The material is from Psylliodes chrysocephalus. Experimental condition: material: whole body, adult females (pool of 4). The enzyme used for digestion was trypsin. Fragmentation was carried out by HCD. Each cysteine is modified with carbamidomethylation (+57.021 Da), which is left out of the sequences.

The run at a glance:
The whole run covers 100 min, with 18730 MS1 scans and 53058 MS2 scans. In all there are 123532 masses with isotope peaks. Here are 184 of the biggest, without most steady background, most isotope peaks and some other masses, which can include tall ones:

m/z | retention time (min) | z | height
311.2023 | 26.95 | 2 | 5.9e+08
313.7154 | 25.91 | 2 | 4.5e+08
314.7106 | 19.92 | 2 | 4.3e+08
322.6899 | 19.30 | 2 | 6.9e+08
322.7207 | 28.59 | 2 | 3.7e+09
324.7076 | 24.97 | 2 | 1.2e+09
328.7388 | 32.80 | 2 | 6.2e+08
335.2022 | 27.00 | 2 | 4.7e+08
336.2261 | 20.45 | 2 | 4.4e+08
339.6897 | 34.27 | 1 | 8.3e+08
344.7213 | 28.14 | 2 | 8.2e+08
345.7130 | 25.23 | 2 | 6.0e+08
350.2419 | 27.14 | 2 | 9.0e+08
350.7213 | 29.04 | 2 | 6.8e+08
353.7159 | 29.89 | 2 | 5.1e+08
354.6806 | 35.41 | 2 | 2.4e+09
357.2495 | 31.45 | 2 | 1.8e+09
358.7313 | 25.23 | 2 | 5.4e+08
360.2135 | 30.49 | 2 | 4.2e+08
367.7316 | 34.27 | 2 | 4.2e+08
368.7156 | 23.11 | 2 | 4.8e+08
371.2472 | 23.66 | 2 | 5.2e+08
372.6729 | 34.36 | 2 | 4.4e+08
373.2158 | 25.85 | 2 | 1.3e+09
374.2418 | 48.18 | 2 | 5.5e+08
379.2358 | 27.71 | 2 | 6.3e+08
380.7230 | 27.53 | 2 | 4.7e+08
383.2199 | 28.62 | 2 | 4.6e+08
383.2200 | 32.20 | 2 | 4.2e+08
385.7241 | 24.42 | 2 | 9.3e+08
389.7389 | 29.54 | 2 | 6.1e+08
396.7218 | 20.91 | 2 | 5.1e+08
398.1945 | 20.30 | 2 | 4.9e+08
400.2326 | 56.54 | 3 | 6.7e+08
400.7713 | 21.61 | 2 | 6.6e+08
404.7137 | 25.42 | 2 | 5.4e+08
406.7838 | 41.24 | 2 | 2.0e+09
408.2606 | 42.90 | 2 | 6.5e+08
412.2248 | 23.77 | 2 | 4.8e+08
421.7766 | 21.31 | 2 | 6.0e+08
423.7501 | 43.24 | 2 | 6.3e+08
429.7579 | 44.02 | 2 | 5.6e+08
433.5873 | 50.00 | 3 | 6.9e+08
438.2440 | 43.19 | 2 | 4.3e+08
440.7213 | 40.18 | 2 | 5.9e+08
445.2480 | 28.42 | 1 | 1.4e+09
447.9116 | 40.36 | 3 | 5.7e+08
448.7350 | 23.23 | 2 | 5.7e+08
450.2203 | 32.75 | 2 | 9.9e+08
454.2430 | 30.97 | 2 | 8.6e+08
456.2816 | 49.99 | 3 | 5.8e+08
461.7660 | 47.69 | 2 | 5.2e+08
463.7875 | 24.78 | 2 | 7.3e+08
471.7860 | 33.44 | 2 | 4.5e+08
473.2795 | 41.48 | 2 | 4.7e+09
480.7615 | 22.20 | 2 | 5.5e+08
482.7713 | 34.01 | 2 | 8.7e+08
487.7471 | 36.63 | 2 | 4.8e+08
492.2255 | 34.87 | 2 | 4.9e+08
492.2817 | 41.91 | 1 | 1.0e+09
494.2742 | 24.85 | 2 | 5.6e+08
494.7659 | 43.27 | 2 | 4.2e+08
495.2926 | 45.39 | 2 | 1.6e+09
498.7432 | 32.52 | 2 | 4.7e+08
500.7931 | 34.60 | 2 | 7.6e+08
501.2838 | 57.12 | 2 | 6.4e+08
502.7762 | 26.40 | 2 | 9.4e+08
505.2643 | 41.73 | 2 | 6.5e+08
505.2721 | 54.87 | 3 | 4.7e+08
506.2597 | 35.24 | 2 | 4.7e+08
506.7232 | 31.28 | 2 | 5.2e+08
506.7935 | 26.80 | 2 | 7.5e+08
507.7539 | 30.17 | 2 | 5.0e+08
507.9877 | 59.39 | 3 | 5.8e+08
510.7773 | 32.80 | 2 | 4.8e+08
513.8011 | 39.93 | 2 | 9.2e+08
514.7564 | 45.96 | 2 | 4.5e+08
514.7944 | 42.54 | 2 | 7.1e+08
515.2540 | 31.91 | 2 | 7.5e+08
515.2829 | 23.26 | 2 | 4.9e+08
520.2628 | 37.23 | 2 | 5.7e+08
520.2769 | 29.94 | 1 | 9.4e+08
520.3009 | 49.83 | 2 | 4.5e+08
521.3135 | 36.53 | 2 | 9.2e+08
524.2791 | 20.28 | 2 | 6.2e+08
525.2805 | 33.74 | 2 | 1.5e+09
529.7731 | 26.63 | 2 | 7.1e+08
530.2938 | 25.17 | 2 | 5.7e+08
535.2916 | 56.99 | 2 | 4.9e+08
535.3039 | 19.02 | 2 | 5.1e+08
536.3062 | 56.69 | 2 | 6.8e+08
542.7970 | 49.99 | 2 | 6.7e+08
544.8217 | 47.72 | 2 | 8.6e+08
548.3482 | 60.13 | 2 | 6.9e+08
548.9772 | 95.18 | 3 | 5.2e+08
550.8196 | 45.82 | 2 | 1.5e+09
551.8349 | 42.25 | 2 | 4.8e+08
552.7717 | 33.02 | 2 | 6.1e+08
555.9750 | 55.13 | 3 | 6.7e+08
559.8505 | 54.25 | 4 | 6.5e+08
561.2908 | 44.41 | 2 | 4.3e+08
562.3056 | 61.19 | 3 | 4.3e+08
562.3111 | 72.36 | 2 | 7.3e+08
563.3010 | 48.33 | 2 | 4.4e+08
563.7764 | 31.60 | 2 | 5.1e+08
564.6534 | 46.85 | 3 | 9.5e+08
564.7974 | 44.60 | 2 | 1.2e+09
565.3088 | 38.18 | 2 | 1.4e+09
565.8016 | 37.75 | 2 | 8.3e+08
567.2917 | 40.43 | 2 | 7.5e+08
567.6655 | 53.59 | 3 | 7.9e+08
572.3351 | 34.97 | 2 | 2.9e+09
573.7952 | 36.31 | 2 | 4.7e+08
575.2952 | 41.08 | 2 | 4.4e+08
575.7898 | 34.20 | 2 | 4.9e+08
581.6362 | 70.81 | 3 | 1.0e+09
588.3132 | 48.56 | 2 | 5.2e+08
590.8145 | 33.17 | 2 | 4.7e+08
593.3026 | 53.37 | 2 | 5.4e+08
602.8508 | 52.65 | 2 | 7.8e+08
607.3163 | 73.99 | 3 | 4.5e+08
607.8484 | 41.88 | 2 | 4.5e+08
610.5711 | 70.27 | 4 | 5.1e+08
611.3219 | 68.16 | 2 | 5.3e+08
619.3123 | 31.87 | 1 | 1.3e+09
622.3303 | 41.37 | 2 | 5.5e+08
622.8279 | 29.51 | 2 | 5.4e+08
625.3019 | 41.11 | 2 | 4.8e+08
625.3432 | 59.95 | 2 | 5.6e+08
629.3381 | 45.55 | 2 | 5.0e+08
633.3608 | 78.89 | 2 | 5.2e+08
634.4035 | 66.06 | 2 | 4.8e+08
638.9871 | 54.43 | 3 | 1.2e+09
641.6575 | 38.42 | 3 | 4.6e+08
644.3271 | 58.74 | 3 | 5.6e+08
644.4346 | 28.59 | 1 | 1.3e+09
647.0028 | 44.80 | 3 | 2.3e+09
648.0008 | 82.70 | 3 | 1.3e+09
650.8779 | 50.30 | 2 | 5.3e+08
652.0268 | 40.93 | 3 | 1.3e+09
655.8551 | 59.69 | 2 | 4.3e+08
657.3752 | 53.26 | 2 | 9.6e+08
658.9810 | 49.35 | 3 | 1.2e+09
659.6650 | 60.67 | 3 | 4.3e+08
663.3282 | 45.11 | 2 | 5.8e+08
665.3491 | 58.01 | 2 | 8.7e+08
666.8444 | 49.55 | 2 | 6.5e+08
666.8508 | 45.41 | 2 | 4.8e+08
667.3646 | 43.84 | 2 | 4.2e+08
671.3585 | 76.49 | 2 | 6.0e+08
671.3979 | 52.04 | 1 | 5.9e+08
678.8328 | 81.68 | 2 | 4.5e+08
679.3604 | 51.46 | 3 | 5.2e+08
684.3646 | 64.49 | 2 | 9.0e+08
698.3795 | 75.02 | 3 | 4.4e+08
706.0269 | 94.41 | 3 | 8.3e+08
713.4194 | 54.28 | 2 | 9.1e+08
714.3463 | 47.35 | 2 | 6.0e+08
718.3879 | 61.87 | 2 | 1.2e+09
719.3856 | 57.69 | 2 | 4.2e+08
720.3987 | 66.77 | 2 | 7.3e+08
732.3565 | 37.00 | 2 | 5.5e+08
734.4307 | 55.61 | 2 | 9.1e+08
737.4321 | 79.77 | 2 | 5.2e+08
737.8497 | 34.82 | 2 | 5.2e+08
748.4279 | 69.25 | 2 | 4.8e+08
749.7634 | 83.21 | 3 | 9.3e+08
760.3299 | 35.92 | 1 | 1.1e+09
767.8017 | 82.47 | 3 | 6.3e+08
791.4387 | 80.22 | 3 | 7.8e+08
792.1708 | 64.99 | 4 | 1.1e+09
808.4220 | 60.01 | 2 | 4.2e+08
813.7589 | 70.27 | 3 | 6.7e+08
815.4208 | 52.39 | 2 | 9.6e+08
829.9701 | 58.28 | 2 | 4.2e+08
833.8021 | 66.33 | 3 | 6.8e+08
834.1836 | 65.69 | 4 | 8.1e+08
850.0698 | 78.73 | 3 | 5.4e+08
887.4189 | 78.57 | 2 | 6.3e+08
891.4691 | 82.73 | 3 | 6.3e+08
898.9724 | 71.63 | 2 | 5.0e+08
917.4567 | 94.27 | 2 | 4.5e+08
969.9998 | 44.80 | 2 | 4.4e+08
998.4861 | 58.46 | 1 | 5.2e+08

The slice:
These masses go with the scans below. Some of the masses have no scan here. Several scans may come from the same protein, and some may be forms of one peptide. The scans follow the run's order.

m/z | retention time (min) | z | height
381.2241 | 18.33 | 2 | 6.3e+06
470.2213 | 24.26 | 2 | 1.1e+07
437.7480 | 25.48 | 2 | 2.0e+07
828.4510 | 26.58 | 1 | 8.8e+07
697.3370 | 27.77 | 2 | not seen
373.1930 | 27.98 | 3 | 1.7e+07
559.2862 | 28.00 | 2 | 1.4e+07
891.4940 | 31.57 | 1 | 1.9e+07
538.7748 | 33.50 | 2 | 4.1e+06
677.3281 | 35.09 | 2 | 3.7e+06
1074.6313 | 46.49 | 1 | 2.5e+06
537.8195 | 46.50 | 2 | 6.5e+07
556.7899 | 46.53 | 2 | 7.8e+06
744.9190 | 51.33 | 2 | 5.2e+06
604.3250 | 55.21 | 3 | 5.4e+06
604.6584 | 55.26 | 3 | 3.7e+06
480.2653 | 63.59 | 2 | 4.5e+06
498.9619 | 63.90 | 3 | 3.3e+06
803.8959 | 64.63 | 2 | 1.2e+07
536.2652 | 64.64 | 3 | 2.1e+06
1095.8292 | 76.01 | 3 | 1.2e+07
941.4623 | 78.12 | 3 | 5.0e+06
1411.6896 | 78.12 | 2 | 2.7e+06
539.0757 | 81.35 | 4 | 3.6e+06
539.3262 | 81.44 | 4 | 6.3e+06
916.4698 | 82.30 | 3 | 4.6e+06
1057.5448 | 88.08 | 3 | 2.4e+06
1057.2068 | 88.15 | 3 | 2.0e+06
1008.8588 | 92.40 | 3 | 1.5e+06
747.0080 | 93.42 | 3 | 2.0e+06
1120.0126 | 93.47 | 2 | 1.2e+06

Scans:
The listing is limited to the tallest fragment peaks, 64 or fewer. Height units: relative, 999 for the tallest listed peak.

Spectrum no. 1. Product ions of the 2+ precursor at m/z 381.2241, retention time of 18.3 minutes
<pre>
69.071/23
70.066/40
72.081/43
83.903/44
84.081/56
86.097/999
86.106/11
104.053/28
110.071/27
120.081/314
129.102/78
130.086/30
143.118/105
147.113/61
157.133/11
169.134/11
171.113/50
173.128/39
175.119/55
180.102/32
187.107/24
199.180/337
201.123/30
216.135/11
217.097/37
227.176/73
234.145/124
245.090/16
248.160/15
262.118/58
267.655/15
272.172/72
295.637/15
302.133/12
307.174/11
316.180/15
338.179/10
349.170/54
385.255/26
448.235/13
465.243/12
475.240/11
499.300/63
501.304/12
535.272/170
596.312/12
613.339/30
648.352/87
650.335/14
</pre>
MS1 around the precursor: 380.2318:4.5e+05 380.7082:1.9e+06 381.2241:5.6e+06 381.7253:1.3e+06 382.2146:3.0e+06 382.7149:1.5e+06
ID: ILSVDSK [confident]
Protein: aralkylamine N-acetyltransferase (PSYICH_LOCUS11427, A0A9P0CZ93)
Assigned peaks: y(1) (147.113) | y(2) (234.145) | y(3) (349.170) | y(4) (448.235) | y(5) (535.272) | y(6) (648.352) | b(2) (227.176) | y(1)-H2O (129.102) | y(1)-NH3 (130.086) | y(2)-H2O (216.135) | a(2) (199.180) | int LS-CO (173.128) | int SV (187.107) | int LS (201.123) | int SVD (302.133) | imm. V (72.081) | imm. K-NH3 (84.081) | imm. L/I (86.097)

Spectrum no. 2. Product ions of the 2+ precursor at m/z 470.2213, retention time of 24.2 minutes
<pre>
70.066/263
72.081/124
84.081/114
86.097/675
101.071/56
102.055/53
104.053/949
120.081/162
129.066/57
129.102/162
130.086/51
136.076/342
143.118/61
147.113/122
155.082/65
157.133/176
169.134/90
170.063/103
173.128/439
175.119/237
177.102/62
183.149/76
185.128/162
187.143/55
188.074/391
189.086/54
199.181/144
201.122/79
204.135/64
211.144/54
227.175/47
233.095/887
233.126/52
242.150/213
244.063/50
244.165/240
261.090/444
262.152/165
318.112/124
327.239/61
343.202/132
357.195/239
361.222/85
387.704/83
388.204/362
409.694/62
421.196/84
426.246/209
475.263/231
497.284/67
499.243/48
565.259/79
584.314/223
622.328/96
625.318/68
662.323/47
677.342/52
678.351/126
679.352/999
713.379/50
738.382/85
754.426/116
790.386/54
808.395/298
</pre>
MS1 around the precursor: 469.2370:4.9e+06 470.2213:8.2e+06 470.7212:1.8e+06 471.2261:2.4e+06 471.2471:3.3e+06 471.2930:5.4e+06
ID: MEGFNVSR [confident]
Protein: Prostaglandin reductase 1 (PSYICH_LOCUS2883, A0A9P0G8T5)
Assigned peaks: y(1) (175.119) | y(2) (262.152) | y(3) (361.222) | y(4) (475.263) | y(5) (622.328) | y(6) (679.352) | y(7) (808.395) | b(2) (261.090) | b(3) (318.112) | y(6)-NH3 (662.323) | y(7)-H2O (790.386) | a(2) (233.095) | imm. V (72.081) | imm. E (102.055) | imm. M (104.053) | imm. F (120.081)

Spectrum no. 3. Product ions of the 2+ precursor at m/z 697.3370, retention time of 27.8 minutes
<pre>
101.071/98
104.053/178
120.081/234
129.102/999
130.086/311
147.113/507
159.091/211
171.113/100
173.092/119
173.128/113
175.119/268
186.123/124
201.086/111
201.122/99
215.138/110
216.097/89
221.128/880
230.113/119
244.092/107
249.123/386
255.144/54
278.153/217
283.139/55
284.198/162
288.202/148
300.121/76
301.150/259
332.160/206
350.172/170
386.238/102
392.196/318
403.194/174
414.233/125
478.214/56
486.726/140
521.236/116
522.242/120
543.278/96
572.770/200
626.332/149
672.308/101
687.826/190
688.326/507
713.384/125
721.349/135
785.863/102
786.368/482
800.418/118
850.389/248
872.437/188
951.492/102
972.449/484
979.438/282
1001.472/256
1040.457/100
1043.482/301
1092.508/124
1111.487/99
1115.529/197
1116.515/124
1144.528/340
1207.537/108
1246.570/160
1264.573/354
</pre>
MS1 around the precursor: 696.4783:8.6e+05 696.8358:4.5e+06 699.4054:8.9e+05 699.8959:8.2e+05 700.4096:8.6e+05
ID: KGDIEESLENMK with an M+1 precursor [confident]
Protein: aralkylamine N-acetyltransferase (PSYICH_LOCUS11427, A0A9P0CZ93)
Assigned peaks: y(1) (147.113) | y(2) (278.153) | y(3) (392.196) | y(4) (521.236) | y(6) (721.349) | y(7) (850.389) | y(8) (979.438) | y(9) (1092.508) | y(10) (1207.537) | y(11) (1264.573) | b(2) (186.123) | b(3) (301.150) | b(4) (414.233) | b(5) (543.278) | b(6) (672.308) | b(8) (872.437) | b(9) (1001.472) | b(10) (1115.529) | b(11) (1246.570) | y(1)-H2O (129.102) | y(1)-NH3 (130.086) | b(3)-H2O (283.139) | a(4) (386.238) | precursor-H2O²⁺ (687.826) | precursor-NH3²⁺ (688.326) | imm. M (104.053) | y(4) iso1 (522.242)

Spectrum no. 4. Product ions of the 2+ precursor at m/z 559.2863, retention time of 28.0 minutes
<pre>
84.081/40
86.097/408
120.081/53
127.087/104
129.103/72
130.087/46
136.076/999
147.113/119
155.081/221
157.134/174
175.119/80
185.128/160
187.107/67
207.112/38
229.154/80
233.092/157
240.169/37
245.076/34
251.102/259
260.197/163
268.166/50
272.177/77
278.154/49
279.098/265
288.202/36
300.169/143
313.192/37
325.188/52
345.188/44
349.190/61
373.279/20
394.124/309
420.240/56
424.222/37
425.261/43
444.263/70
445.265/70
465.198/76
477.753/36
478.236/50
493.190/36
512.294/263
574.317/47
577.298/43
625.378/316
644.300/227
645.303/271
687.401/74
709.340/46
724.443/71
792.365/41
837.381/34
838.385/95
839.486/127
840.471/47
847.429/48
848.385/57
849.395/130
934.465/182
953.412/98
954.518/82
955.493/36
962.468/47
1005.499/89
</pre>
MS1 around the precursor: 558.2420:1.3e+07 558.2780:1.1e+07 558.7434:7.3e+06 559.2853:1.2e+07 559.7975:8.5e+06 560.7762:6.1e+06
ID: YDDVISHLR [confident]
Protein: aralkylamine N-acetyltransferase (PSYICH_LOCUS11427, A0A9P0CZ93)
Assigned peaks: y(1) (175.119) | y(2) (288.202) | y(3) (425.261) | y(4) (512.294) | y(5) (625.378) | y(5)²⁺ (313.192) | y(6) (724.443) | y(7)²⁺ (420.240) | y(8)²⁺ (477.753) | b(2) (279.098) | b(3) (394.124) | b(4) (493.190) | a(2) (251.102) | a(4) (465.198) | imm. L/I (86.097) | imm. Y (136.076)
Probably mixed in: YDEMVEAMK [z=2] - y(1) (147.113) | y(2) (278.154) | y(3) (349.190) | y(4) (478.236) | y(5) (577.298) | y(7) (837.381)

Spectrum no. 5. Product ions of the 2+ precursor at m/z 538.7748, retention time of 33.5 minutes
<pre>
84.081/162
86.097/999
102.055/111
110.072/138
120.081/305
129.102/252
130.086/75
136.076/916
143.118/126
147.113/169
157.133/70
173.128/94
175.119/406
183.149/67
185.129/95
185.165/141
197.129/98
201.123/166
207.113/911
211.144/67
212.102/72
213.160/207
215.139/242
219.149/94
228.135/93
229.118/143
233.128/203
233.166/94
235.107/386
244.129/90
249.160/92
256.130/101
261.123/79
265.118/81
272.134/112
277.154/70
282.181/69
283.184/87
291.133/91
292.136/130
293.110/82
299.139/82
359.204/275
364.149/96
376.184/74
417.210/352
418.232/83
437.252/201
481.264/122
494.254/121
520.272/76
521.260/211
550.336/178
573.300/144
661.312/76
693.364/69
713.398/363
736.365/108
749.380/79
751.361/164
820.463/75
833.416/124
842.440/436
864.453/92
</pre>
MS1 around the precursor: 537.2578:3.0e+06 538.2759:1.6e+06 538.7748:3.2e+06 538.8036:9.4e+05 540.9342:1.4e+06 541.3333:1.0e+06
ID: ELPYVDPSR with an M+1 precursor [confident]
Protein: Venom dipeptidyl peptidase 4 (PSYICH_LOCUS9167, A0A9P0GFI0)
Assigned peaks: y(1) (175.119) | y(3) (359.204) | y(5) (573.300) | y(6) (736.365) | y(7) (833.416) | y(7)²⁺ (417.210) | a(1) (102.055) | a(2) (215.139) | imm. L/I (86.097) | imm. Y (136.076)

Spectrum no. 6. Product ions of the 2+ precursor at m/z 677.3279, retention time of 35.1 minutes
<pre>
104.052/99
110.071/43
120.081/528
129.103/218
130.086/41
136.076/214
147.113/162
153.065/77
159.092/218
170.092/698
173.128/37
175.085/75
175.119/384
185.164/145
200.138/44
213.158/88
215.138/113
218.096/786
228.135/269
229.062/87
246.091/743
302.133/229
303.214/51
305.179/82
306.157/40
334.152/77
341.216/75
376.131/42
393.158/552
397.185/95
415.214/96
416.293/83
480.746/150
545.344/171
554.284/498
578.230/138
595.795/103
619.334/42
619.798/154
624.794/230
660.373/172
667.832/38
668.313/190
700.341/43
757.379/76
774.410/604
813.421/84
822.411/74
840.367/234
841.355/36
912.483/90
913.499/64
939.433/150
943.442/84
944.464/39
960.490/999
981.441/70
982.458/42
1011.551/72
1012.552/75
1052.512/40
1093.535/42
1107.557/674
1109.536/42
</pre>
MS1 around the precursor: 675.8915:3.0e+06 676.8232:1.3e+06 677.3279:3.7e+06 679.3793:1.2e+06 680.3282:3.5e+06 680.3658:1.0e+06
ID: NMFWNDELKR with an M+1 precursor [confident]
Protein: Chitin-binding type-2 domain-containing protein (PSYICH_LOCUS1434, A0A9P0G202)
Assigned peaks: y(1) (175.119) | y(2) (303.214) | y(3) (416.293) | y(4) (545.344) | y(5) (660.373) | y(6) (774.410) | y(7) (960.490) | y(7)²⁺ (480.746) | y(8) (1107.557) | y(8)²⁺ (554.284) | y(9)²⁺ (619.798) | b(2) (246.091) | b(3) (393.158) | y(6)-NH3 (757.379) | b(2)-NH3 (229.062) | b(3)-NH3 (376.131) | a(2) (218.096) | precursor-NH3²⁺ (668.313) | int FW (334.152) | imm. M (104.052) | imm. F (120.081) | imm. W (159.092)

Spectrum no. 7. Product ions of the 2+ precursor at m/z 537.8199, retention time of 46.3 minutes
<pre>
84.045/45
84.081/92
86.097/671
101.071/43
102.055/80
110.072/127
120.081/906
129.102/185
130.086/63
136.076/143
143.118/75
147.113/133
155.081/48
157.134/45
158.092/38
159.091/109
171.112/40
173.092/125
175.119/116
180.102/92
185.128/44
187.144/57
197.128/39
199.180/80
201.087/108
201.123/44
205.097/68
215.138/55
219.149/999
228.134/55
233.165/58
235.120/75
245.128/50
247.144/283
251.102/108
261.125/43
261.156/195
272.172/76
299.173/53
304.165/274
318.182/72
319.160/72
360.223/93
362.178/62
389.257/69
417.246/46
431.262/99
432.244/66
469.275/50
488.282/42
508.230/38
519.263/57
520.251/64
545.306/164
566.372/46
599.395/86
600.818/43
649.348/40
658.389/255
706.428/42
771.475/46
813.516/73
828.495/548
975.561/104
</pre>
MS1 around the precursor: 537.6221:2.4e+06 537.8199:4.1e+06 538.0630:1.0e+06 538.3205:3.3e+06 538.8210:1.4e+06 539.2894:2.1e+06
ID: VFGLLNAVNK [confident]
Protein: aralkylamine N-acetyltransferase (PSYICH_LOCUS11427, A0A9P0CZ93)
Assigned peaks: y(1) (147.113) | y(2) (261.156) | y(3) (360.223) | y(4) (431.262) | y(5) (545.306) | y(6) (658.389) | y(7) (771.475) | y(8) (828.495) | y(9) (975.561) | y(9)²⁺ (488.282) | b(2) (247.144) | b(3) (304.165) | b(4) (417.246) | y(1)-H2O (129.102) | y(1)-NH3 (130.086) | a(2) (219.149) | a(4) (389.257) | int GL-CO (143.118) | int GL (171.112) | int FG (205.097) | int LN (228.134) | int LNA (299.173) | int FGL (318.182) | imm. K-NH3 (84.081) | imm. L/I (86.097) | imm. F (120.081)

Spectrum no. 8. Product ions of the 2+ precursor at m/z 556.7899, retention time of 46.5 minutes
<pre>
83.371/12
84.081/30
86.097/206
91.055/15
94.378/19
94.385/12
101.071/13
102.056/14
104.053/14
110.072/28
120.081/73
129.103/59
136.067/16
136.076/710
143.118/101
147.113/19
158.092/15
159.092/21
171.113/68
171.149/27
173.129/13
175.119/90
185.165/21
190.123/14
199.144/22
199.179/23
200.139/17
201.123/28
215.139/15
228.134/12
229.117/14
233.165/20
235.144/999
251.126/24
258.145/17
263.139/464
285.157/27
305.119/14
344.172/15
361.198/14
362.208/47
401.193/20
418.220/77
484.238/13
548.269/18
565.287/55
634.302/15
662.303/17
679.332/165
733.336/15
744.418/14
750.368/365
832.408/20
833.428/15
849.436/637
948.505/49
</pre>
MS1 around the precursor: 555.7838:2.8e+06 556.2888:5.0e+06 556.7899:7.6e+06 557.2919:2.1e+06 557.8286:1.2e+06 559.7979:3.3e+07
ID: YVVANFGWR with an M+1 precursor [confident]
Protein: Prostaglandin reductase 1 (PSYICH_LOCUS2883, A0A9P0G8T5)
Assigned peaks: y(1) (175.119) | y(2) (361.198) | y(3) (418.220) | y(4) (565.287) | y(5) (679.332) | y(6) (750.368) | y(7) (849.436) | y(8) (948.505) | b(2) (263.139) | b(3) (362.208) | y(1)-NH3 (158.092) | y(2)-NH3 (344.172) | y(3)-NH3 (401.193) | y(5)-NH3 (662.303) | y(6)-NH3 (733.336) | y(7)-NH3 (832.408) | a(2) (235.144) | int VA-CO (143.118) | int VA (171.113) | int VV-CO (171.149) | int VV (199.144) | int VAN (285.157) | imm. F (120.081) | imm. Y (136.076) | imm. W (159.092)

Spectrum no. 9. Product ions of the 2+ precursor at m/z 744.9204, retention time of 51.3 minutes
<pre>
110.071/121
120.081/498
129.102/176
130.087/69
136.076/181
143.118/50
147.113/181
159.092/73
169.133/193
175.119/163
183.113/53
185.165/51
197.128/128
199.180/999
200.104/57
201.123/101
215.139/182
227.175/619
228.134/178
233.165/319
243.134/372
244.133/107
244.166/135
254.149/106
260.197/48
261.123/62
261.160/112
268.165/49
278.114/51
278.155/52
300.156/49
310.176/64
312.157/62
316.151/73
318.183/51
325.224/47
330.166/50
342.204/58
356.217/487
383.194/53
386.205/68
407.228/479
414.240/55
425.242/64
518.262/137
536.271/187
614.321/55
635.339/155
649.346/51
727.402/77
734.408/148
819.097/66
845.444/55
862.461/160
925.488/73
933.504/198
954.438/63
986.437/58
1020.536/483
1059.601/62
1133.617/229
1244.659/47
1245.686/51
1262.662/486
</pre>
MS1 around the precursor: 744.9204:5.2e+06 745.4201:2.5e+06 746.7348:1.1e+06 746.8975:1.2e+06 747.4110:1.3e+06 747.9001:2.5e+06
ID: IIELSAQVVEPYK [confident]
Protein: Uncharacterized protein (PSYICH_LOCUS11565, A0A9P0CYJ9)
Assigned peaks: y(1) (147.113) | y(2) (310.176) | y(3) (407.228) | y(4) (536.271) | y(5) (635.339) | y(6) (734.408) | y(7) (862.461) | y(8) (933.504) | y(9) (1020.536) | y(10) (1133.617) | y(11) (1262.662) | b(2) (227.175) | b(3) (356.217) | y(1)-H2O (129.102) | y(1)-NH3 (130.087) | y(4)-H2O (518.262) | y(7)-NH3 (845.444) | y(11)-H2O (1244.659) | a(2) (199.180) | int LS-H2O (183.113) | int AQ (200.104) | int LS (201.123) | int IE-CO (215.139) | int QV (228.134) | int IE (243.134) | int PY (261.123) | int ELS-H2O (312.157) | int ELS (330.166) | int SAQV (386.205) | int VVEP (425.242) | imm. Y (136.076)

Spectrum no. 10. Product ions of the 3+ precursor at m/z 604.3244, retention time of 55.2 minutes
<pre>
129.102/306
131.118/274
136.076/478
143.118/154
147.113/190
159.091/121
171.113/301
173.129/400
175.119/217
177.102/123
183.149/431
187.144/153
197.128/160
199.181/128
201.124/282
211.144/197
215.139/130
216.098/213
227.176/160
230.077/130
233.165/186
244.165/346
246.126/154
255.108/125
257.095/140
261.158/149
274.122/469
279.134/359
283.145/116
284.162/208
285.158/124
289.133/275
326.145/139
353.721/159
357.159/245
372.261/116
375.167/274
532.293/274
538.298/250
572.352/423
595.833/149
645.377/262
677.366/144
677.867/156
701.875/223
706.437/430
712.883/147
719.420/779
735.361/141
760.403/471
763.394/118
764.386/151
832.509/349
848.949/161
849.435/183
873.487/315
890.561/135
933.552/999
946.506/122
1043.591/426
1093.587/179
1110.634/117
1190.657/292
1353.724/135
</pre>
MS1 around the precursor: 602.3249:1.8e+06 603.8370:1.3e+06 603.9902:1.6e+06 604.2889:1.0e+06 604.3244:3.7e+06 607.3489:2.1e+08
ID: IGNTAYFGLLDICKPK with an M+1 precursor [confident]
Protein: Prostaglandin reductase 1 (PSYICH_LOCUS2883, A0A9P0G8T5)
Assigned peaks: y(1) (147.113) | y(2) (244.165) | y(3) (372.261) | y(4) (532.293) | y(5) (645.377) | y(6) (760.403) | y(7) (873.487) | y(9) (1043.591) | y(10) (1190.657) | y(10)²⁺ (595.833) | y(11) (1353.724) | y(11)²⁺ (677.366) | y(12)²⁺ (712.883) | y(15)²⁺ (848.949) | b(2) (171.113) | b(3) (285.158) | y(1)-H2O (129.102) | a(2) (143.118) | imm. Y (136.076) | y(11)²⁺ iso1 (677.867)

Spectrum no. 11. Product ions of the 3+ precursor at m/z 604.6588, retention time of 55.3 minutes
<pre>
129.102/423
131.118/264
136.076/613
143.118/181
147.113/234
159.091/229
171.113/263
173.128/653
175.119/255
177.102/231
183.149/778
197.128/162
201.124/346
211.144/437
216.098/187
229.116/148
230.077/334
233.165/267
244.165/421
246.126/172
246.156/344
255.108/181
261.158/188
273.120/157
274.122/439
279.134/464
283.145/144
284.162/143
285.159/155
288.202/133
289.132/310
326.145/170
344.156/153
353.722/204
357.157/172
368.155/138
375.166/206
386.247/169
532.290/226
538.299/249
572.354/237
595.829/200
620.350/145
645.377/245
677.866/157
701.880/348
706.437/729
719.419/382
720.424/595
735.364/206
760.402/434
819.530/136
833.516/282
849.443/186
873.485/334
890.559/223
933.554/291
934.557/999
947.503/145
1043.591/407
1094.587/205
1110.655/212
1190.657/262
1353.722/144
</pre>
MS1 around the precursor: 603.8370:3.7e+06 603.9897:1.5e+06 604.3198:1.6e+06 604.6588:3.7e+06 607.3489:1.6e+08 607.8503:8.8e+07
ID: IGNTAYFGLLDICKPK with an M+2 precursor [confident]
Protein: Prostaglandin reductase 1 (PSYICH_LOCUS2883, A0A9P0G8T5)
Assigned peaks: y(1) (147.113) | y(2) (244.165) | y(4) (532.290) | y(5) (645.377) | y(6) (760.402) | y(7) (873.485) | y(9) (1043.591) | y(10) (1190.657) | y(10)²⁺ (595.829) | y(11) (1353.722) | b(2) (171.113) | b(3) (285.159) | y(1)-H2O (129.102) | a(2) (143.118) | int GNT-H2O (255.108) | int GNT (273.120) | int GNTA (344.156) | imm. Y (136.076)

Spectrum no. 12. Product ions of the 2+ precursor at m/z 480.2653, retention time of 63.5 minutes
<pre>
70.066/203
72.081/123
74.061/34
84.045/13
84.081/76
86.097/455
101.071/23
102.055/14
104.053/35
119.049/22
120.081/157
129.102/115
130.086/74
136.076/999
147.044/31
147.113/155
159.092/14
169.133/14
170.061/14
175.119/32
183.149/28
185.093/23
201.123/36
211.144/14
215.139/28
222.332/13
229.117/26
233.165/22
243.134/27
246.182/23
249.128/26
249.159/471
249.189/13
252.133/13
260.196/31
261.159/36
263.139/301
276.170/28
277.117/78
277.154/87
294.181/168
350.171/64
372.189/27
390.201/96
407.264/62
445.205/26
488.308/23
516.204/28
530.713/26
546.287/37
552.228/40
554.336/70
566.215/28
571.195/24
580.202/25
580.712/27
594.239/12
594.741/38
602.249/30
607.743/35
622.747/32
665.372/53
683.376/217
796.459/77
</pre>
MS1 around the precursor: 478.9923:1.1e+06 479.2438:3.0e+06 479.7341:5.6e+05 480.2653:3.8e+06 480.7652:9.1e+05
ID: YLEFLFK [confident]
Protein: Uncharacterized protein (PSYICH_LOCUS11565, A0A9P0CYJ9)
Assigned peaks: y(1) (147.113) | y(2) (294.181) | y(3) (407.264) | y(4) (554.336) | y(5) (683.376) | y(6) (796.459) | b(2) (277.154) | y(1)-H2O (129.102) | y(1)-NH3 (130.086) | y(2)-H2O (276.170) | y(5)-H2O (665.372) | a(2) (249.159) | int LE-CO (215.139) | int FL-CO (233.165) | int LE (243.134) | int FL (261.159) | int EF (277.117) | int LEF-H2O (372.189) | int LEF (390.201) | imm. E-H2O (84.045) | imm. K-NH3 (84.081) | imm. L/I (86.097) | imm. E (102.055) | imm. F (120.081) | imm. Y (136.076)

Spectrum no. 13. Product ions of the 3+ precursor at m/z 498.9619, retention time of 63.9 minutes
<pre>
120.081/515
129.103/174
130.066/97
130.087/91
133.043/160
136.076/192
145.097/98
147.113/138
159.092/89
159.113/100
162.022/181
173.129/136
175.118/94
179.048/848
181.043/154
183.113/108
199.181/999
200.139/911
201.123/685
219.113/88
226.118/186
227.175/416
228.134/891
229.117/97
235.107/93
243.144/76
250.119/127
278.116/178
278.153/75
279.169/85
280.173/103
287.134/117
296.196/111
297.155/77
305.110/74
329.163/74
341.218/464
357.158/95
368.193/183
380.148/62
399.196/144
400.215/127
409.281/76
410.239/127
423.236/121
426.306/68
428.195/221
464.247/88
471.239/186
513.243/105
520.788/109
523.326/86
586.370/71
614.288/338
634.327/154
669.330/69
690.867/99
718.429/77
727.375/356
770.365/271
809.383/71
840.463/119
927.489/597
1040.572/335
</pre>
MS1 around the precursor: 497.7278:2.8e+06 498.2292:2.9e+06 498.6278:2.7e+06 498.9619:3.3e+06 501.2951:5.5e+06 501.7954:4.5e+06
ID: ILNIISIITNHDK with an M+1 precursor [confident]
Protein: Uncharacterized protein (PSYICH_LOCUS11565, A0A9P0CYJ9)
Assigned peaks: y(1) (147.113) | y(3) (399.196) | y(4) (513.243) | y(5) (614.288) | y(6) (727.375) | y(7) (840.463) | y(8) (927.489) | y(8)²⁺ (464.247) | y(9) (1040.572) | y(9)²⁺ (520.788) | y(11)³⁺ (423.236) | b(2) (227.175) | b(3) (341.218) | y(1)-H2O (129.103) | y(1)-NH3 (130.087) | a(2) (199.181)

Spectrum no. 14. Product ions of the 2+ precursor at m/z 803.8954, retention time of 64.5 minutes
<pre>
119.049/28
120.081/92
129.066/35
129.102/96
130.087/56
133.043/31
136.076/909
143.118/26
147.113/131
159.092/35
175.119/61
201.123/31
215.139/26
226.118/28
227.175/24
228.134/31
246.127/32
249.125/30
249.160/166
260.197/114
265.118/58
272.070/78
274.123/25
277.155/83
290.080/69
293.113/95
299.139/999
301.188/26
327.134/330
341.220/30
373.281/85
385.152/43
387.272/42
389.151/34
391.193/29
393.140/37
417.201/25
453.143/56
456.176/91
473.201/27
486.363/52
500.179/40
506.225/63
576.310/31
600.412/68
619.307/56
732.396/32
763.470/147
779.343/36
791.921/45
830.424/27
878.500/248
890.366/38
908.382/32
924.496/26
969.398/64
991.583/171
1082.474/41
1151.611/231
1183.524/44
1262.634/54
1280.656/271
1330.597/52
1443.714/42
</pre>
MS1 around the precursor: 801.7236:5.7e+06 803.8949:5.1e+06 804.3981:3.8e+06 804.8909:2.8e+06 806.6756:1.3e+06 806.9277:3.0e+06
ID: YYECLDYNLLLK [confident]
Protein: Chitin-binding type-2 domain-containing protein (PSYICH_LOCUS1434, A0A9P0G202)
Assigned peaks: y(1) (147.113) | y(2) (260.197) | y(3) (373.281) | y(4) (486.363) | y(5) (600.412) | y(6) (763.470) | y(7) (878.500) | y(8) (991.583) | y(9) (1151.611) | y(9)²⁺ (576.310) | y(10) (1280.656) | y(11) (1443.714) | b(2) (327.134) | b(3) (456.176) | y(1)-H2O (129.102) | y(1)-NH3 (130.087) | y(10)-H2O (1262.634) | a(2) (299.139) | int LL (227.175) | int NL (228.134) | int CL-CO (246.127) | int YE-CO (265.118) | int EC-H2O (272.070) | int CL (274.123) | int EC (290.080) | int YE (293.113) | int NLL (341.220) | int CLD (389.151) | int DYN (393.140) | int YEC (453.143) | int LDYN (506.225) | imm. C(cam) (133.043) | imm. Y (136.076)

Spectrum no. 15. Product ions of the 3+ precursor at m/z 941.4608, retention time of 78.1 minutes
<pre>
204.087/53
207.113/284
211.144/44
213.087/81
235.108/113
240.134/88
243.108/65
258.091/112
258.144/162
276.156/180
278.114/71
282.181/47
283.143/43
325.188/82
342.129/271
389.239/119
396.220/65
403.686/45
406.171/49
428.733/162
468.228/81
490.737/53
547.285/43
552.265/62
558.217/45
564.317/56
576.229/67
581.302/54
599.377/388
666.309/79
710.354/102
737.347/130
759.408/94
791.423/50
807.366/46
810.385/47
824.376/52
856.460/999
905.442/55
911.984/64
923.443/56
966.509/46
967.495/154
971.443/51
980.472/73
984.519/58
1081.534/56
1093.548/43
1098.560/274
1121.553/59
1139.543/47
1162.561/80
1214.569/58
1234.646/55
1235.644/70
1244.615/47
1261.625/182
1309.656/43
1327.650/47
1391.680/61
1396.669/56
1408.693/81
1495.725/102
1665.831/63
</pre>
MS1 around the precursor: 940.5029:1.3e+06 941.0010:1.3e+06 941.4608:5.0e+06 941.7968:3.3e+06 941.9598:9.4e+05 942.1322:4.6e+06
ID: SFPDEPLNASVGLSFYNQPCPLLEK [confident]
Protein: aralkylamine N-acetyltransferase (PSYICH_LOCUS11427, A0A9P0CZ93)
Assigned peaks: y(2) (276.156) | y(3) (389.239) | y(5) (599.377) | y(6) (759.408) | y(7) (856.460) | y(7)²⁺ (428.733) | y(8) (984.519) | y(9) (1098.560) | y(10) (1261.625) | y(11) (1408.693) | y(12) (1495.725) | y(14) (1665.831) | b(2) (235.108) | b(5) (576.229) | b(9) (971.443) | b(12) (1214.569) | b(13) (1327.650) | y(2)-H2O (258.144) | y(8)-H2O (966.509) | y(8)-NH3 (967.495) | y(9)-NH3 (1081.534) | b(5)-H2O (558.217) | b(11)-H2O (1139.543) | b(14)-H2O (1396.669) | a(2) (207.113) | int PL (211.144) | int PD (213.087) | int NQ (243.108) | int PC (258.091) | int YN (278.114) | int PLN (325.188) | int PDE (342.129) | int YNQ (406.171) | int PCPL (468.228) | int PDEPL (552.265) | int PDEPLN (666.309) | int PCPLLE (710.354)

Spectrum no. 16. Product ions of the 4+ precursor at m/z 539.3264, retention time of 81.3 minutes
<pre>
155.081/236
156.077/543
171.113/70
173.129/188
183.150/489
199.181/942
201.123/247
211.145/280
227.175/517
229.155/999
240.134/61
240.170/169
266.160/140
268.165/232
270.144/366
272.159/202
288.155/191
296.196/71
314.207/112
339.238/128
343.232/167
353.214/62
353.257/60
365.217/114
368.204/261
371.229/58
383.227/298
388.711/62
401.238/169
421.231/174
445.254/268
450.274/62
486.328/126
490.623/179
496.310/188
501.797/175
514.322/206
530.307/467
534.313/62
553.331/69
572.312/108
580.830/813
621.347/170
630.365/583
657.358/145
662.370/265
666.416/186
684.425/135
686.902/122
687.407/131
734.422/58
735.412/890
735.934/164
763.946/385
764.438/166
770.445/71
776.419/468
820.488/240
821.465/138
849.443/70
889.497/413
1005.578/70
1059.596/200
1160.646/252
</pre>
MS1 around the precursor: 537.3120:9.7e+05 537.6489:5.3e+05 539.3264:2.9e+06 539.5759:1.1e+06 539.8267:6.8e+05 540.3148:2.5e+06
ID: LLSSILGPIVTGIINGALHKH with an M+1 precursor [confident]
Protein: Uncharacterized protein (PSYICH_LOCUS5586, A0A9P0CR38)
Assigned peaks: y(1) (156.077) | y(3) (421.231) | y(4) (534.313) | y(6) (662.370) | y(7) (776.419) | y(7)²⁺ (388.711) | y(8) (889.497) | y(8)²⁺ (445.254) | y(9)²⁺ (501.797) | y(10) (1059.596) | y(10)²⁺ (530.307) | y(11) (1160.646) | y(11)²⁺ (580.830) | y(12)²⁺ (630.365) | y(13)²⁺ (686.902) | y(14)³⁺ (490.623) | y(15)²⁺ (763.946) | y(16)²⁺ (820.488) | b(2) (227.175) | b(3) (314.207) | b(4) (401.238) | b(5) (514.322) | b(7) (684.425) | y(2)-H2O (266.160) | y(11)-NH3²⁺ (572.312) | b(3)-H2O (296.196) | b(4)-H2O (383.227) | b(5)-H2O (496.310) | b(7)-H2O (666.416) | a(2) (199.181) | a(5) (486.328) | int GP (155.081) | int LG (171.113) | int LS-CO (173.129) | int PI-CO (183.150) | int LS (201.123) | int PI (211.145) | int LGP (268.165) | int LSS-H2O (270.144) | int TGI (272.159) | int LSS (288.155) | int SILG (371.229) | y(13)²⁺ iso1 (687.407)

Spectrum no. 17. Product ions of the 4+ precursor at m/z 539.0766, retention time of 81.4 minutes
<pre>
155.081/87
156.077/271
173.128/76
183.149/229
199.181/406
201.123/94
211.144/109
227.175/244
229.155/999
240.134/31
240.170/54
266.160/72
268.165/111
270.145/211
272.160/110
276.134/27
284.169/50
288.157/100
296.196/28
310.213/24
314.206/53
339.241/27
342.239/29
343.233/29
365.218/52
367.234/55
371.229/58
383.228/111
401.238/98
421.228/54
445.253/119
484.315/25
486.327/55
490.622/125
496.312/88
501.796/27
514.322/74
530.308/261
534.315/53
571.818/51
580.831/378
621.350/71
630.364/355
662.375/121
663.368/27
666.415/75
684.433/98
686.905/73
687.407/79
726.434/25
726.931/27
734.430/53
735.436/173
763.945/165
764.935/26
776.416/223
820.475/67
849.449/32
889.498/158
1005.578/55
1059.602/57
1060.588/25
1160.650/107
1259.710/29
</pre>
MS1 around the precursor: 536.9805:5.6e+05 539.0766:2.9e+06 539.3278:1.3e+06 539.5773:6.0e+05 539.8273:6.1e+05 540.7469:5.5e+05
ID: LLSSILGPIVTGIINGALHKH [confident]
Protein: Uncharacterized protein (PSYICH_LOCUS5586, A0A9P0CR38)
Assigned peaks: y(1) (156.077) | y(2) (284.169) | y(3) (421.228) | y(4) (534.315) | y(6) (662.375) | y(7) (776.416) | y(8) (889.498) | y(8)²⁺ (445.253) | y(9)²⁺ (501.796) | y(10) (1059.602) | y(10)²⁺ (530.308) | y(11) (1160.650) | y(11)²⁺ (580.831) | y(12) (1259.710) | y(12)²⁺ (630.364) | y(13)²⁺ (686.905) | y(14)²⁺ (735.436) | y(14)³⁺ (490.622) | y(15)²⁺ (763.945) | y(16)²⁺ (820.475) | b(2) (227.175) | b(3) (314.206) | b(4) (401.238) | b(5) (514.322) | b(7) (684.433) | y(2)-H2O (266.160) | y(11)-H2O²⁺ (571.818) | y(12)-H2O²⁺ (621.350) | y(14)-H2O²⁺ (726.434) | b(3)-H2O (296.196) | b(4)-H2O (383.228) | b(5)-H2O (496.312) | b(7)-H2O (666.415) | a(2) (199.181) | a(5) (486.327) | int GP (155.081) | int LS-CO (173.128) | int PI-CO (183.149) | int LS (201.123) | int PI (211.144) | int LGP (268.165) | int LSS-H2O (270.145) | int TGI (272.160) | int LSS (288.157) | int PIV (310.213) | int GPIV (367.234) | int SILG (371.229) | y(13)²⁺ iso1 (687.407) | y(14)-H2O²⁺ iso1 (726.931)

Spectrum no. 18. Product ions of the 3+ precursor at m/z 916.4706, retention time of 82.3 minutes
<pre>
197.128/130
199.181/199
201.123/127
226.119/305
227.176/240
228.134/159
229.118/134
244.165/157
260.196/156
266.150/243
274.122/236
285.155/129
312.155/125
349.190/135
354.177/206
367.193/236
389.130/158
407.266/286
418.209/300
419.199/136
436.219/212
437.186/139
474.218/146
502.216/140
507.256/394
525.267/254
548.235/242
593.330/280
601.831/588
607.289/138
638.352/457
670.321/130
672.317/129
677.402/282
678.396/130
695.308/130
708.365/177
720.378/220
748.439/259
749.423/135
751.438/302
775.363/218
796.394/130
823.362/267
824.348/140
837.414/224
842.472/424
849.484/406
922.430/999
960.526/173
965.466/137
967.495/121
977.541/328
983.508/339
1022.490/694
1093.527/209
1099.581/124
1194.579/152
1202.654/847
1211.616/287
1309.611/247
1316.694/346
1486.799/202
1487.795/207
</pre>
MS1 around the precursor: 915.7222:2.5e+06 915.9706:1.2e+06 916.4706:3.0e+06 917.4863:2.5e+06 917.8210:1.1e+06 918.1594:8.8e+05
ID: ILLDGEDVQIDILDTAGQEDYAAIR with an M+1 precursor [probable]
Protein: small monomeric GTPase (PSYICH_LOCUS8573, A0A9P0D317)
Assigned peaks: y(5) (593.330) | y(6) (708.365) | y(7) (837.414) | y(8) (965.466) | y(9) (1022.490) | y(10) (1093.527) | y(11) (1194.579) | y(12) (1309.611) | b(2) (227.176) | b(9) (983.508) | b(11) (1211.616) | a(2) (199.181)

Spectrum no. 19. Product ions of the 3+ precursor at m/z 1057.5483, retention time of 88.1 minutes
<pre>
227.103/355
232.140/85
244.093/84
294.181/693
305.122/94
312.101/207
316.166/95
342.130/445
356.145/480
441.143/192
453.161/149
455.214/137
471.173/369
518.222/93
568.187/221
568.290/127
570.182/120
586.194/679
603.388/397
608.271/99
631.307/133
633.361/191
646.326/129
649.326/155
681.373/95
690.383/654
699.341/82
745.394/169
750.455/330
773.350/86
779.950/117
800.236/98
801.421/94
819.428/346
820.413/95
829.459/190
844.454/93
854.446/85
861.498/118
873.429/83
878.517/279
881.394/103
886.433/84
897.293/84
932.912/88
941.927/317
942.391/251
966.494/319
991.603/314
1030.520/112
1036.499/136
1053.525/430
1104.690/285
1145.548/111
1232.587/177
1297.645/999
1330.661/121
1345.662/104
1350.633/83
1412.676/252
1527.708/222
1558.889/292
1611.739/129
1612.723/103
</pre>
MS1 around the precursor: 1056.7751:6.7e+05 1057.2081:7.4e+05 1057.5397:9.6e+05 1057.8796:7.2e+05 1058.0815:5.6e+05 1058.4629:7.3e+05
ID: ISVCGSISSYNSINEPEDILIQFPLVFK with an M+1 precursor [probable]
Protein: Prostaglandin reductase 1 (PSYICH_LOCUS2883, A0A9P0G8T5)
Assigned peaks: y(2) (294.181) | y(5) (603.388) | y(6) (750.455) | y(7) (878.517) | y(8) (991.603) | y(9) (1104.690) | y(13) (1558.889) | y(13)²⁺ (779.950) | b(15) (1611.739) | y(7)-NH3 (861.498) | b(7)-H2O (699.341) | b(9)-H2O (873.429) | b(13)-H2O (1350.633) | int PED (342.130) | int EPE (356.145) | int PEDI (455.214) | int EPED (471.173)

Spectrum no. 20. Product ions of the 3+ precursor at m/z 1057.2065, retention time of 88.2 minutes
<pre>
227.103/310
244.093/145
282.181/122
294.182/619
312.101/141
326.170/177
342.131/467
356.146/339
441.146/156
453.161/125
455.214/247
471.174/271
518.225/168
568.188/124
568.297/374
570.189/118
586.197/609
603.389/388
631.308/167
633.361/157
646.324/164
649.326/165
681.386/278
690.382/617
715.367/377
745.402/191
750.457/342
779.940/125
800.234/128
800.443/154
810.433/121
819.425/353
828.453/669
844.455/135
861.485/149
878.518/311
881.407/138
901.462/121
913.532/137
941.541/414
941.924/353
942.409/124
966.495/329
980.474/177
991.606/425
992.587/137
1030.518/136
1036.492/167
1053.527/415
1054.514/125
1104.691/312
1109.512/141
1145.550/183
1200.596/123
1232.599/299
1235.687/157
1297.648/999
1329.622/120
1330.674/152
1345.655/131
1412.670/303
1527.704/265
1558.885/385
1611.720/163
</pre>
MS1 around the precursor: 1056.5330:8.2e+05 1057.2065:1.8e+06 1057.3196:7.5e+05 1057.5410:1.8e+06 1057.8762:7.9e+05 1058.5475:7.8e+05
ID: ISVCGSISSYNSINEPEDILIQFPLVFK [probable]
Protein: Prostaglandin reductase 1 (PSYICH_LOCUS2883, A0A9P0G8T5)
Assigned peaks: y(2) (294.182) | y(5) (603.389) | y(6) (750.457) | y(7) (878.518) | y(8) (991.606) | y(9) (1104.691) | y(13) (1558.885) | y(13)²⁺ (779.940) | y(14)²⁺ (844.455) | b(15) (1611.720) | y(7)-NH3 (861.485) | b(3)-H2O (282.181) | b(10)-H2O (1036.492) | int PED (342.131) | int EPE (356.146) | int PEDI (455.214) | int EPED (471.174) | int PEDIL (568.297) | int PEDILI (681.386)

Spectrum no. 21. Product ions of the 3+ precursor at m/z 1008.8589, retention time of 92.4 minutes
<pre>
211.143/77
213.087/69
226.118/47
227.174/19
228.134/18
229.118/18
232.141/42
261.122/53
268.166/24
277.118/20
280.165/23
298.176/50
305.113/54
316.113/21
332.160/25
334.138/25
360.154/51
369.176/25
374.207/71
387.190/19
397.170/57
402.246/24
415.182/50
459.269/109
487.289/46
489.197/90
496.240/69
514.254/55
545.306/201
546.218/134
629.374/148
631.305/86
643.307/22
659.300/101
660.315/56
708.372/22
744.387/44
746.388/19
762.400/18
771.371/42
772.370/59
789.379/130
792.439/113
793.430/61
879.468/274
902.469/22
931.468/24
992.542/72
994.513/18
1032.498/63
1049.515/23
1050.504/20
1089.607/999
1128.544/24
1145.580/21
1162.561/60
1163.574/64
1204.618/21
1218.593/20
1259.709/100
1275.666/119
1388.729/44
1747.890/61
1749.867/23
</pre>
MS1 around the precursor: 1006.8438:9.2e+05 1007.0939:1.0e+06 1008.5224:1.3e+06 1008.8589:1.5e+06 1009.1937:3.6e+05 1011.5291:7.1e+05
ID: EEGVVFQPYILPDFEGLPISYGIGGLGR with an M+2 precursor [confident]
Protein: Prostaglandin reductase 1 (PSYICH_LOCUS2883, A0A9P0G8T5)
Assigned peaks: y(2) (232.141) | y(4) (402.246) | y(5) (459.269) | y(7) (629.374) | y(8) (792.439) | y(9) (879.468) | y(10) (992.542) | y(11) (1089.607) | y(11)²⁺ (545.306) | y(13) (1259.709) | y(17) (1747.890) | b(3) (316.113) | b(4) (415.182) | b(5) (514.254) | b(7) (789.379) | b(10) (1162.561) | b(11) (1275.666) | b(4)-H2O (397.170) | b(5)-H2O (496.240) | b(6)-H2O (643.307) | b(7)-H2O (771.371) | a(4) (387.190) | int LP (211.143) | int PD (213.087) | int QP (226.118) | int IL (227.174) | int GIG (228.134) | int PY (261.122) | int GLP (268.166) | int FE (277.118) | int PIS-H2O (280.165) | int PIS (298.176) | int FEG (334.138) | int PDF (360.154) | int PYI (374.207) | int PYIL (487.289) | int PDFE (489.197) | int PDFEG (546.218) | int PDFEGL (659.300) | b(7)-H2O iso1 (772.370) | b(10) iso1 (1163.574)

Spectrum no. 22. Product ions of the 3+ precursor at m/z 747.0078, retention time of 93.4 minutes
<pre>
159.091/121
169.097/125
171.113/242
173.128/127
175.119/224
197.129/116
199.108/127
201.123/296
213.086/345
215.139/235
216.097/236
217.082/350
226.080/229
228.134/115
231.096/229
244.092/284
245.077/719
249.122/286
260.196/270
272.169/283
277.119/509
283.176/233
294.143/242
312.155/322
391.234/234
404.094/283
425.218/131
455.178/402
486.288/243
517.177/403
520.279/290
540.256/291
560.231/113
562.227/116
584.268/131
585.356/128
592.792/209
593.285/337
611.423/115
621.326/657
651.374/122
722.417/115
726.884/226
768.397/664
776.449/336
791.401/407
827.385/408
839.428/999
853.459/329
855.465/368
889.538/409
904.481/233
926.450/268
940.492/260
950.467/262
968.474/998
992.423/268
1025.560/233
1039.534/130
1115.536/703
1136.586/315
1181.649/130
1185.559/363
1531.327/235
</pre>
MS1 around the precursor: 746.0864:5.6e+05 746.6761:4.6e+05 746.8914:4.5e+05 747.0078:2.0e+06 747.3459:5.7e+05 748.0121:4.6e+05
ID: ETVTNGFENMFEAFTEMLK with an M+1 precursor [confident]
Protein: Prostaglandin reductase 1 (PSYICH_LOCUS2883, A0A9P0G8T5)
Assigned peaks: y(2) (260.196) | y(3) (391.234) | y(4) (520.279) | y(5) (621.326) | y(6) (768.397) | y(7) (839.428) | y(8) (968.474) | y(9) (1115.536) | b(2) (231.096) | b(9) (992.423) | y(8)-H2O (950.467) | b(2)-H2O (213.086) | b(3)-H2O (312.155) | b(6)-H2O (584.268)

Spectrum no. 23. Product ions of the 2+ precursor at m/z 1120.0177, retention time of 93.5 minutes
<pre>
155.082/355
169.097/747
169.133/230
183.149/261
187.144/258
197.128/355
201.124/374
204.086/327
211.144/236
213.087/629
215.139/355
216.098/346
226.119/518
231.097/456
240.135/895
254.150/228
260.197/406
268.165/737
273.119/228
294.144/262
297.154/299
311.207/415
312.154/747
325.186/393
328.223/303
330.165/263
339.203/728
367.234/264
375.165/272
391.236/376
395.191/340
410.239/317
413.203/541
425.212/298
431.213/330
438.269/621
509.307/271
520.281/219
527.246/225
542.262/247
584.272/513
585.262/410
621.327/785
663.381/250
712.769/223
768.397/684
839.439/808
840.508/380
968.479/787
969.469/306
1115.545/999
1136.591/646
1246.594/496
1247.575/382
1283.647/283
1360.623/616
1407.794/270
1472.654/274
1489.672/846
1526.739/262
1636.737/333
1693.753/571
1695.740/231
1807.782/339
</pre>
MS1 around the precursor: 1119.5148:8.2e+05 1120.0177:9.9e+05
ID: ETVTNGFENMFEAFTEMLK with an M+1 precursor [probable]
Protein: Prostaglandin reductase 1 (PSYICH_LOCUS2883, A0A9P0G8T5)
Assigned peaks: y(2) (260.197) | y(3) (391.236) | y(4) (520.281) | y(5) (621.327) | y(6) (768.397) | y(7) (839.439) | y(8) (968.479) | y(9) (1115.545) | y(10) (1246.594) | y(11) (1360.623) | y(12) (1489.672) | y(13) (1636.737) | y(14) (1693.753) | y(15) (1807.782) | b(2) (231.097) | b(3) (330.165) | b(4) (431.213) | y(12)-NH3 (1472.654) | b(2)-H2O (213.087) | b(3)-H2O (312.154) | b(4)-H2O (413.203) | b(5)-H2O (527.246) | b(6)-H2O (584.272) | int TV (201.124) | int TN (216.098) | int TNG (273.119)

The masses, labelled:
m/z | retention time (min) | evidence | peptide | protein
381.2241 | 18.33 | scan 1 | ILSVDSK | aralkylamine N-acetyltransferase (A0A9P0CZ93)
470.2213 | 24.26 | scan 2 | MEGFNVSR | Prostaglandin reductase 1 (A0A9P0G8T5)
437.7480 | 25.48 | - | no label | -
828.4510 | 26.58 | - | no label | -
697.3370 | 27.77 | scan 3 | KGDIEESLENMK with an M+1 precursor | aralkylamine N-acetyltransferase (A0A9P0CZ93)
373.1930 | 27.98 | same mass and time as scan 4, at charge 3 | YDDVISHLR | aralkylamine N-acetyltransferase (A0A9P0CZ93)
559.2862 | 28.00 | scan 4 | YDDVISHLR | aralkylamine N-acetyltransferase (A0A9P0CZ93)
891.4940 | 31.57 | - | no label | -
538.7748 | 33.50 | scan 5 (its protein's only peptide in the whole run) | ELPYVDPSR with an M+1 precursor | Venom dipeptidyl peptidase 4 (A0A9P0GFI0) (rests on one peptide)
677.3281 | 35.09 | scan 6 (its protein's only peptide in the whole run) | NMFWNDELKR with an M+1 precursor | Chitin-binding type-2 domain-containing protein (A0A9P0G202) (rests on one peptide)
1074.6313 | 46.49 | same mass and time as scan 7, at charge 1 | VFGLLNAVNK | aralkylamine N-acetyltransferase (A0A9P0CZ93)
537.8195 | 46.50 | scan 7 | VFGLLNAVNK | aralkylamine N-acetyltransferase (A0A9P0CZ93)
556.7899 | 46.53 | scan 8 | YVVANFGWR with an M+1 precursor | Prostaglandin reductase 1 (A0A9P0G8T5)
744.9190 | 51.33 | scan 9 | IIELSAQVVEPYK | Uncharacterized protein (A0A9P0CYJ9)
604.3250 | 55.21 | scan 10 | IGNTAYFGLLDICKPK with an M+1 precursor | Prostaglandin reductase 1 (A0A9P0G8T5)
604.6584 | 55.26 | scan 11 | IGNTAYFGLLDICKPK with an M+2 precursor | Prostaglandin reductase 1 (A0A9P0G8T5)
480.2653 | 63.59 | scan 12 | YLEFLFK | Uncharacterized protein (A0A9P0CYJ9)
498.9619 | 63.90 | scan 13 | ILNIISIITNHDK with an M+1 precursor | Uncharacterized protein (A0A9P0CYJ9)
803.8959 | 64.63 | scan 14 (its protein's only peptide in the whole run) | YYECLDYNLLLK | Chitin-binding type-2 domain-containing protein (A0A9P0G202) (rests on one peptide)
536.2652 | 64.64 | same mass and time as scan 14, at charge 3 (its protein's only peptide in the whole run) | YYECLDYNLLLK | Chitin-binding type-2 domain-containing protein (A0A9P0G202) (rests on one peptide)
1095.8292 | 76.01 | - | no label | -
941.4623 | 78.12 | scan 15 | SFPDEPLNASVGLSFYNQPCPLLEK | aralkylamine N-acetyltransferase (A0A9P0CZ93)
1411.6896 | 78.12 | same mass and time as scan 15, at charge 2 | SFPDEPLNASVGLSFYNQPCPLLEK | aralkylamine N-acetyltransferase (A0A9P0CZ93)
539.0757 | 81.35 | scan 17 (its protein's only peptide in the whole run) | LLSSILGPIVTGIINGALHKH | Uncharacterized protein (A0A9P0CR38) (rests on one peptide)
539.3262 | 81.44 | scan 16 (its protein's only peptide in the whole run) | LLSSILGPIVTGIINGALHKH with an M+1 precursor | Uncharacterized protein (A0A9P0CR38) (rests on one peptide)
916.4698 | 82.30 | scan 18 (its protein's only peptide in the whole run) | ILLDGEDVQIDILDTAGQEDYAAIR with an M+1 precursor | small monomeric GTPase (A0A9P0D317) (rests on one peptide)
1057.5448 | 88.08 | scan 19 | ISVCGSISSYNSINEPEDILIQFPLVFK with an M+1 precursor | Prostaglandin reductase 1 (A0A9P0G8T5)
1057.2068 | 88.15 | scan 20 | ISVCGSISSYNSINEPEDILIQFPLVFK | Prostaglandin reductase 1 (A0A9P0G8T5)
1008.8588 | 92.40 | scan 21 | EEGVVFQPYILPDFEGLPISYGIGGLGR with an M+2 precursor | Prostaglandin reductase 1 (A0A9P0G8T5)
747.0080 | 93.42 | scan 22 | ETVTNGFENMFEAFTEMLK with an M+1 precursor | Prostaglandin reductase 1 (A0A9P0G8T5)
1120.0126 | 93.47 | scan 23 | ETVTNGFENMFEAFTEMLK with an M+1 precursor | Prostaglandin reductase 1 (A0A9P0G8T5)

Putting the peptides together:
- Scans 1, 3, 4, 7 and 15: 5 peptides of aralkylamine N-acetyltransferase (PSYICH_LOCUS11427, A0A9P0CZ93). These scans cover residues 17-25, 27-51, 84-95, 105-114 and 132-138 of its 225 residues.
- Scans 2, 8, 10, 11, 19, 20, 21, 22 and 23: 6 peptides of Prostaglandin reductase 1 (PSYICH_LOCUS2883, A0A9P0G8T5). These scans cover residues 159-167, 176-219, 315-342, 346-353 and 378-396 of its 407 residues.
- Scans 6 and 14: 2 peptides of Chitin-binding type-2 domain-containing protein (PSYICH_LOCUS1434, A0A9P0G202). These scans cover residues 222-233 and 238-247 of its 325 residues.
- Scans 9, 12 and 13: 3 peptides of Uncharacterized protein (PSYICH_LOCUS11565, A0A9P0CYJ9). These scans cover residues 482-488, 619-631 and 784-796 of its 1187 residues.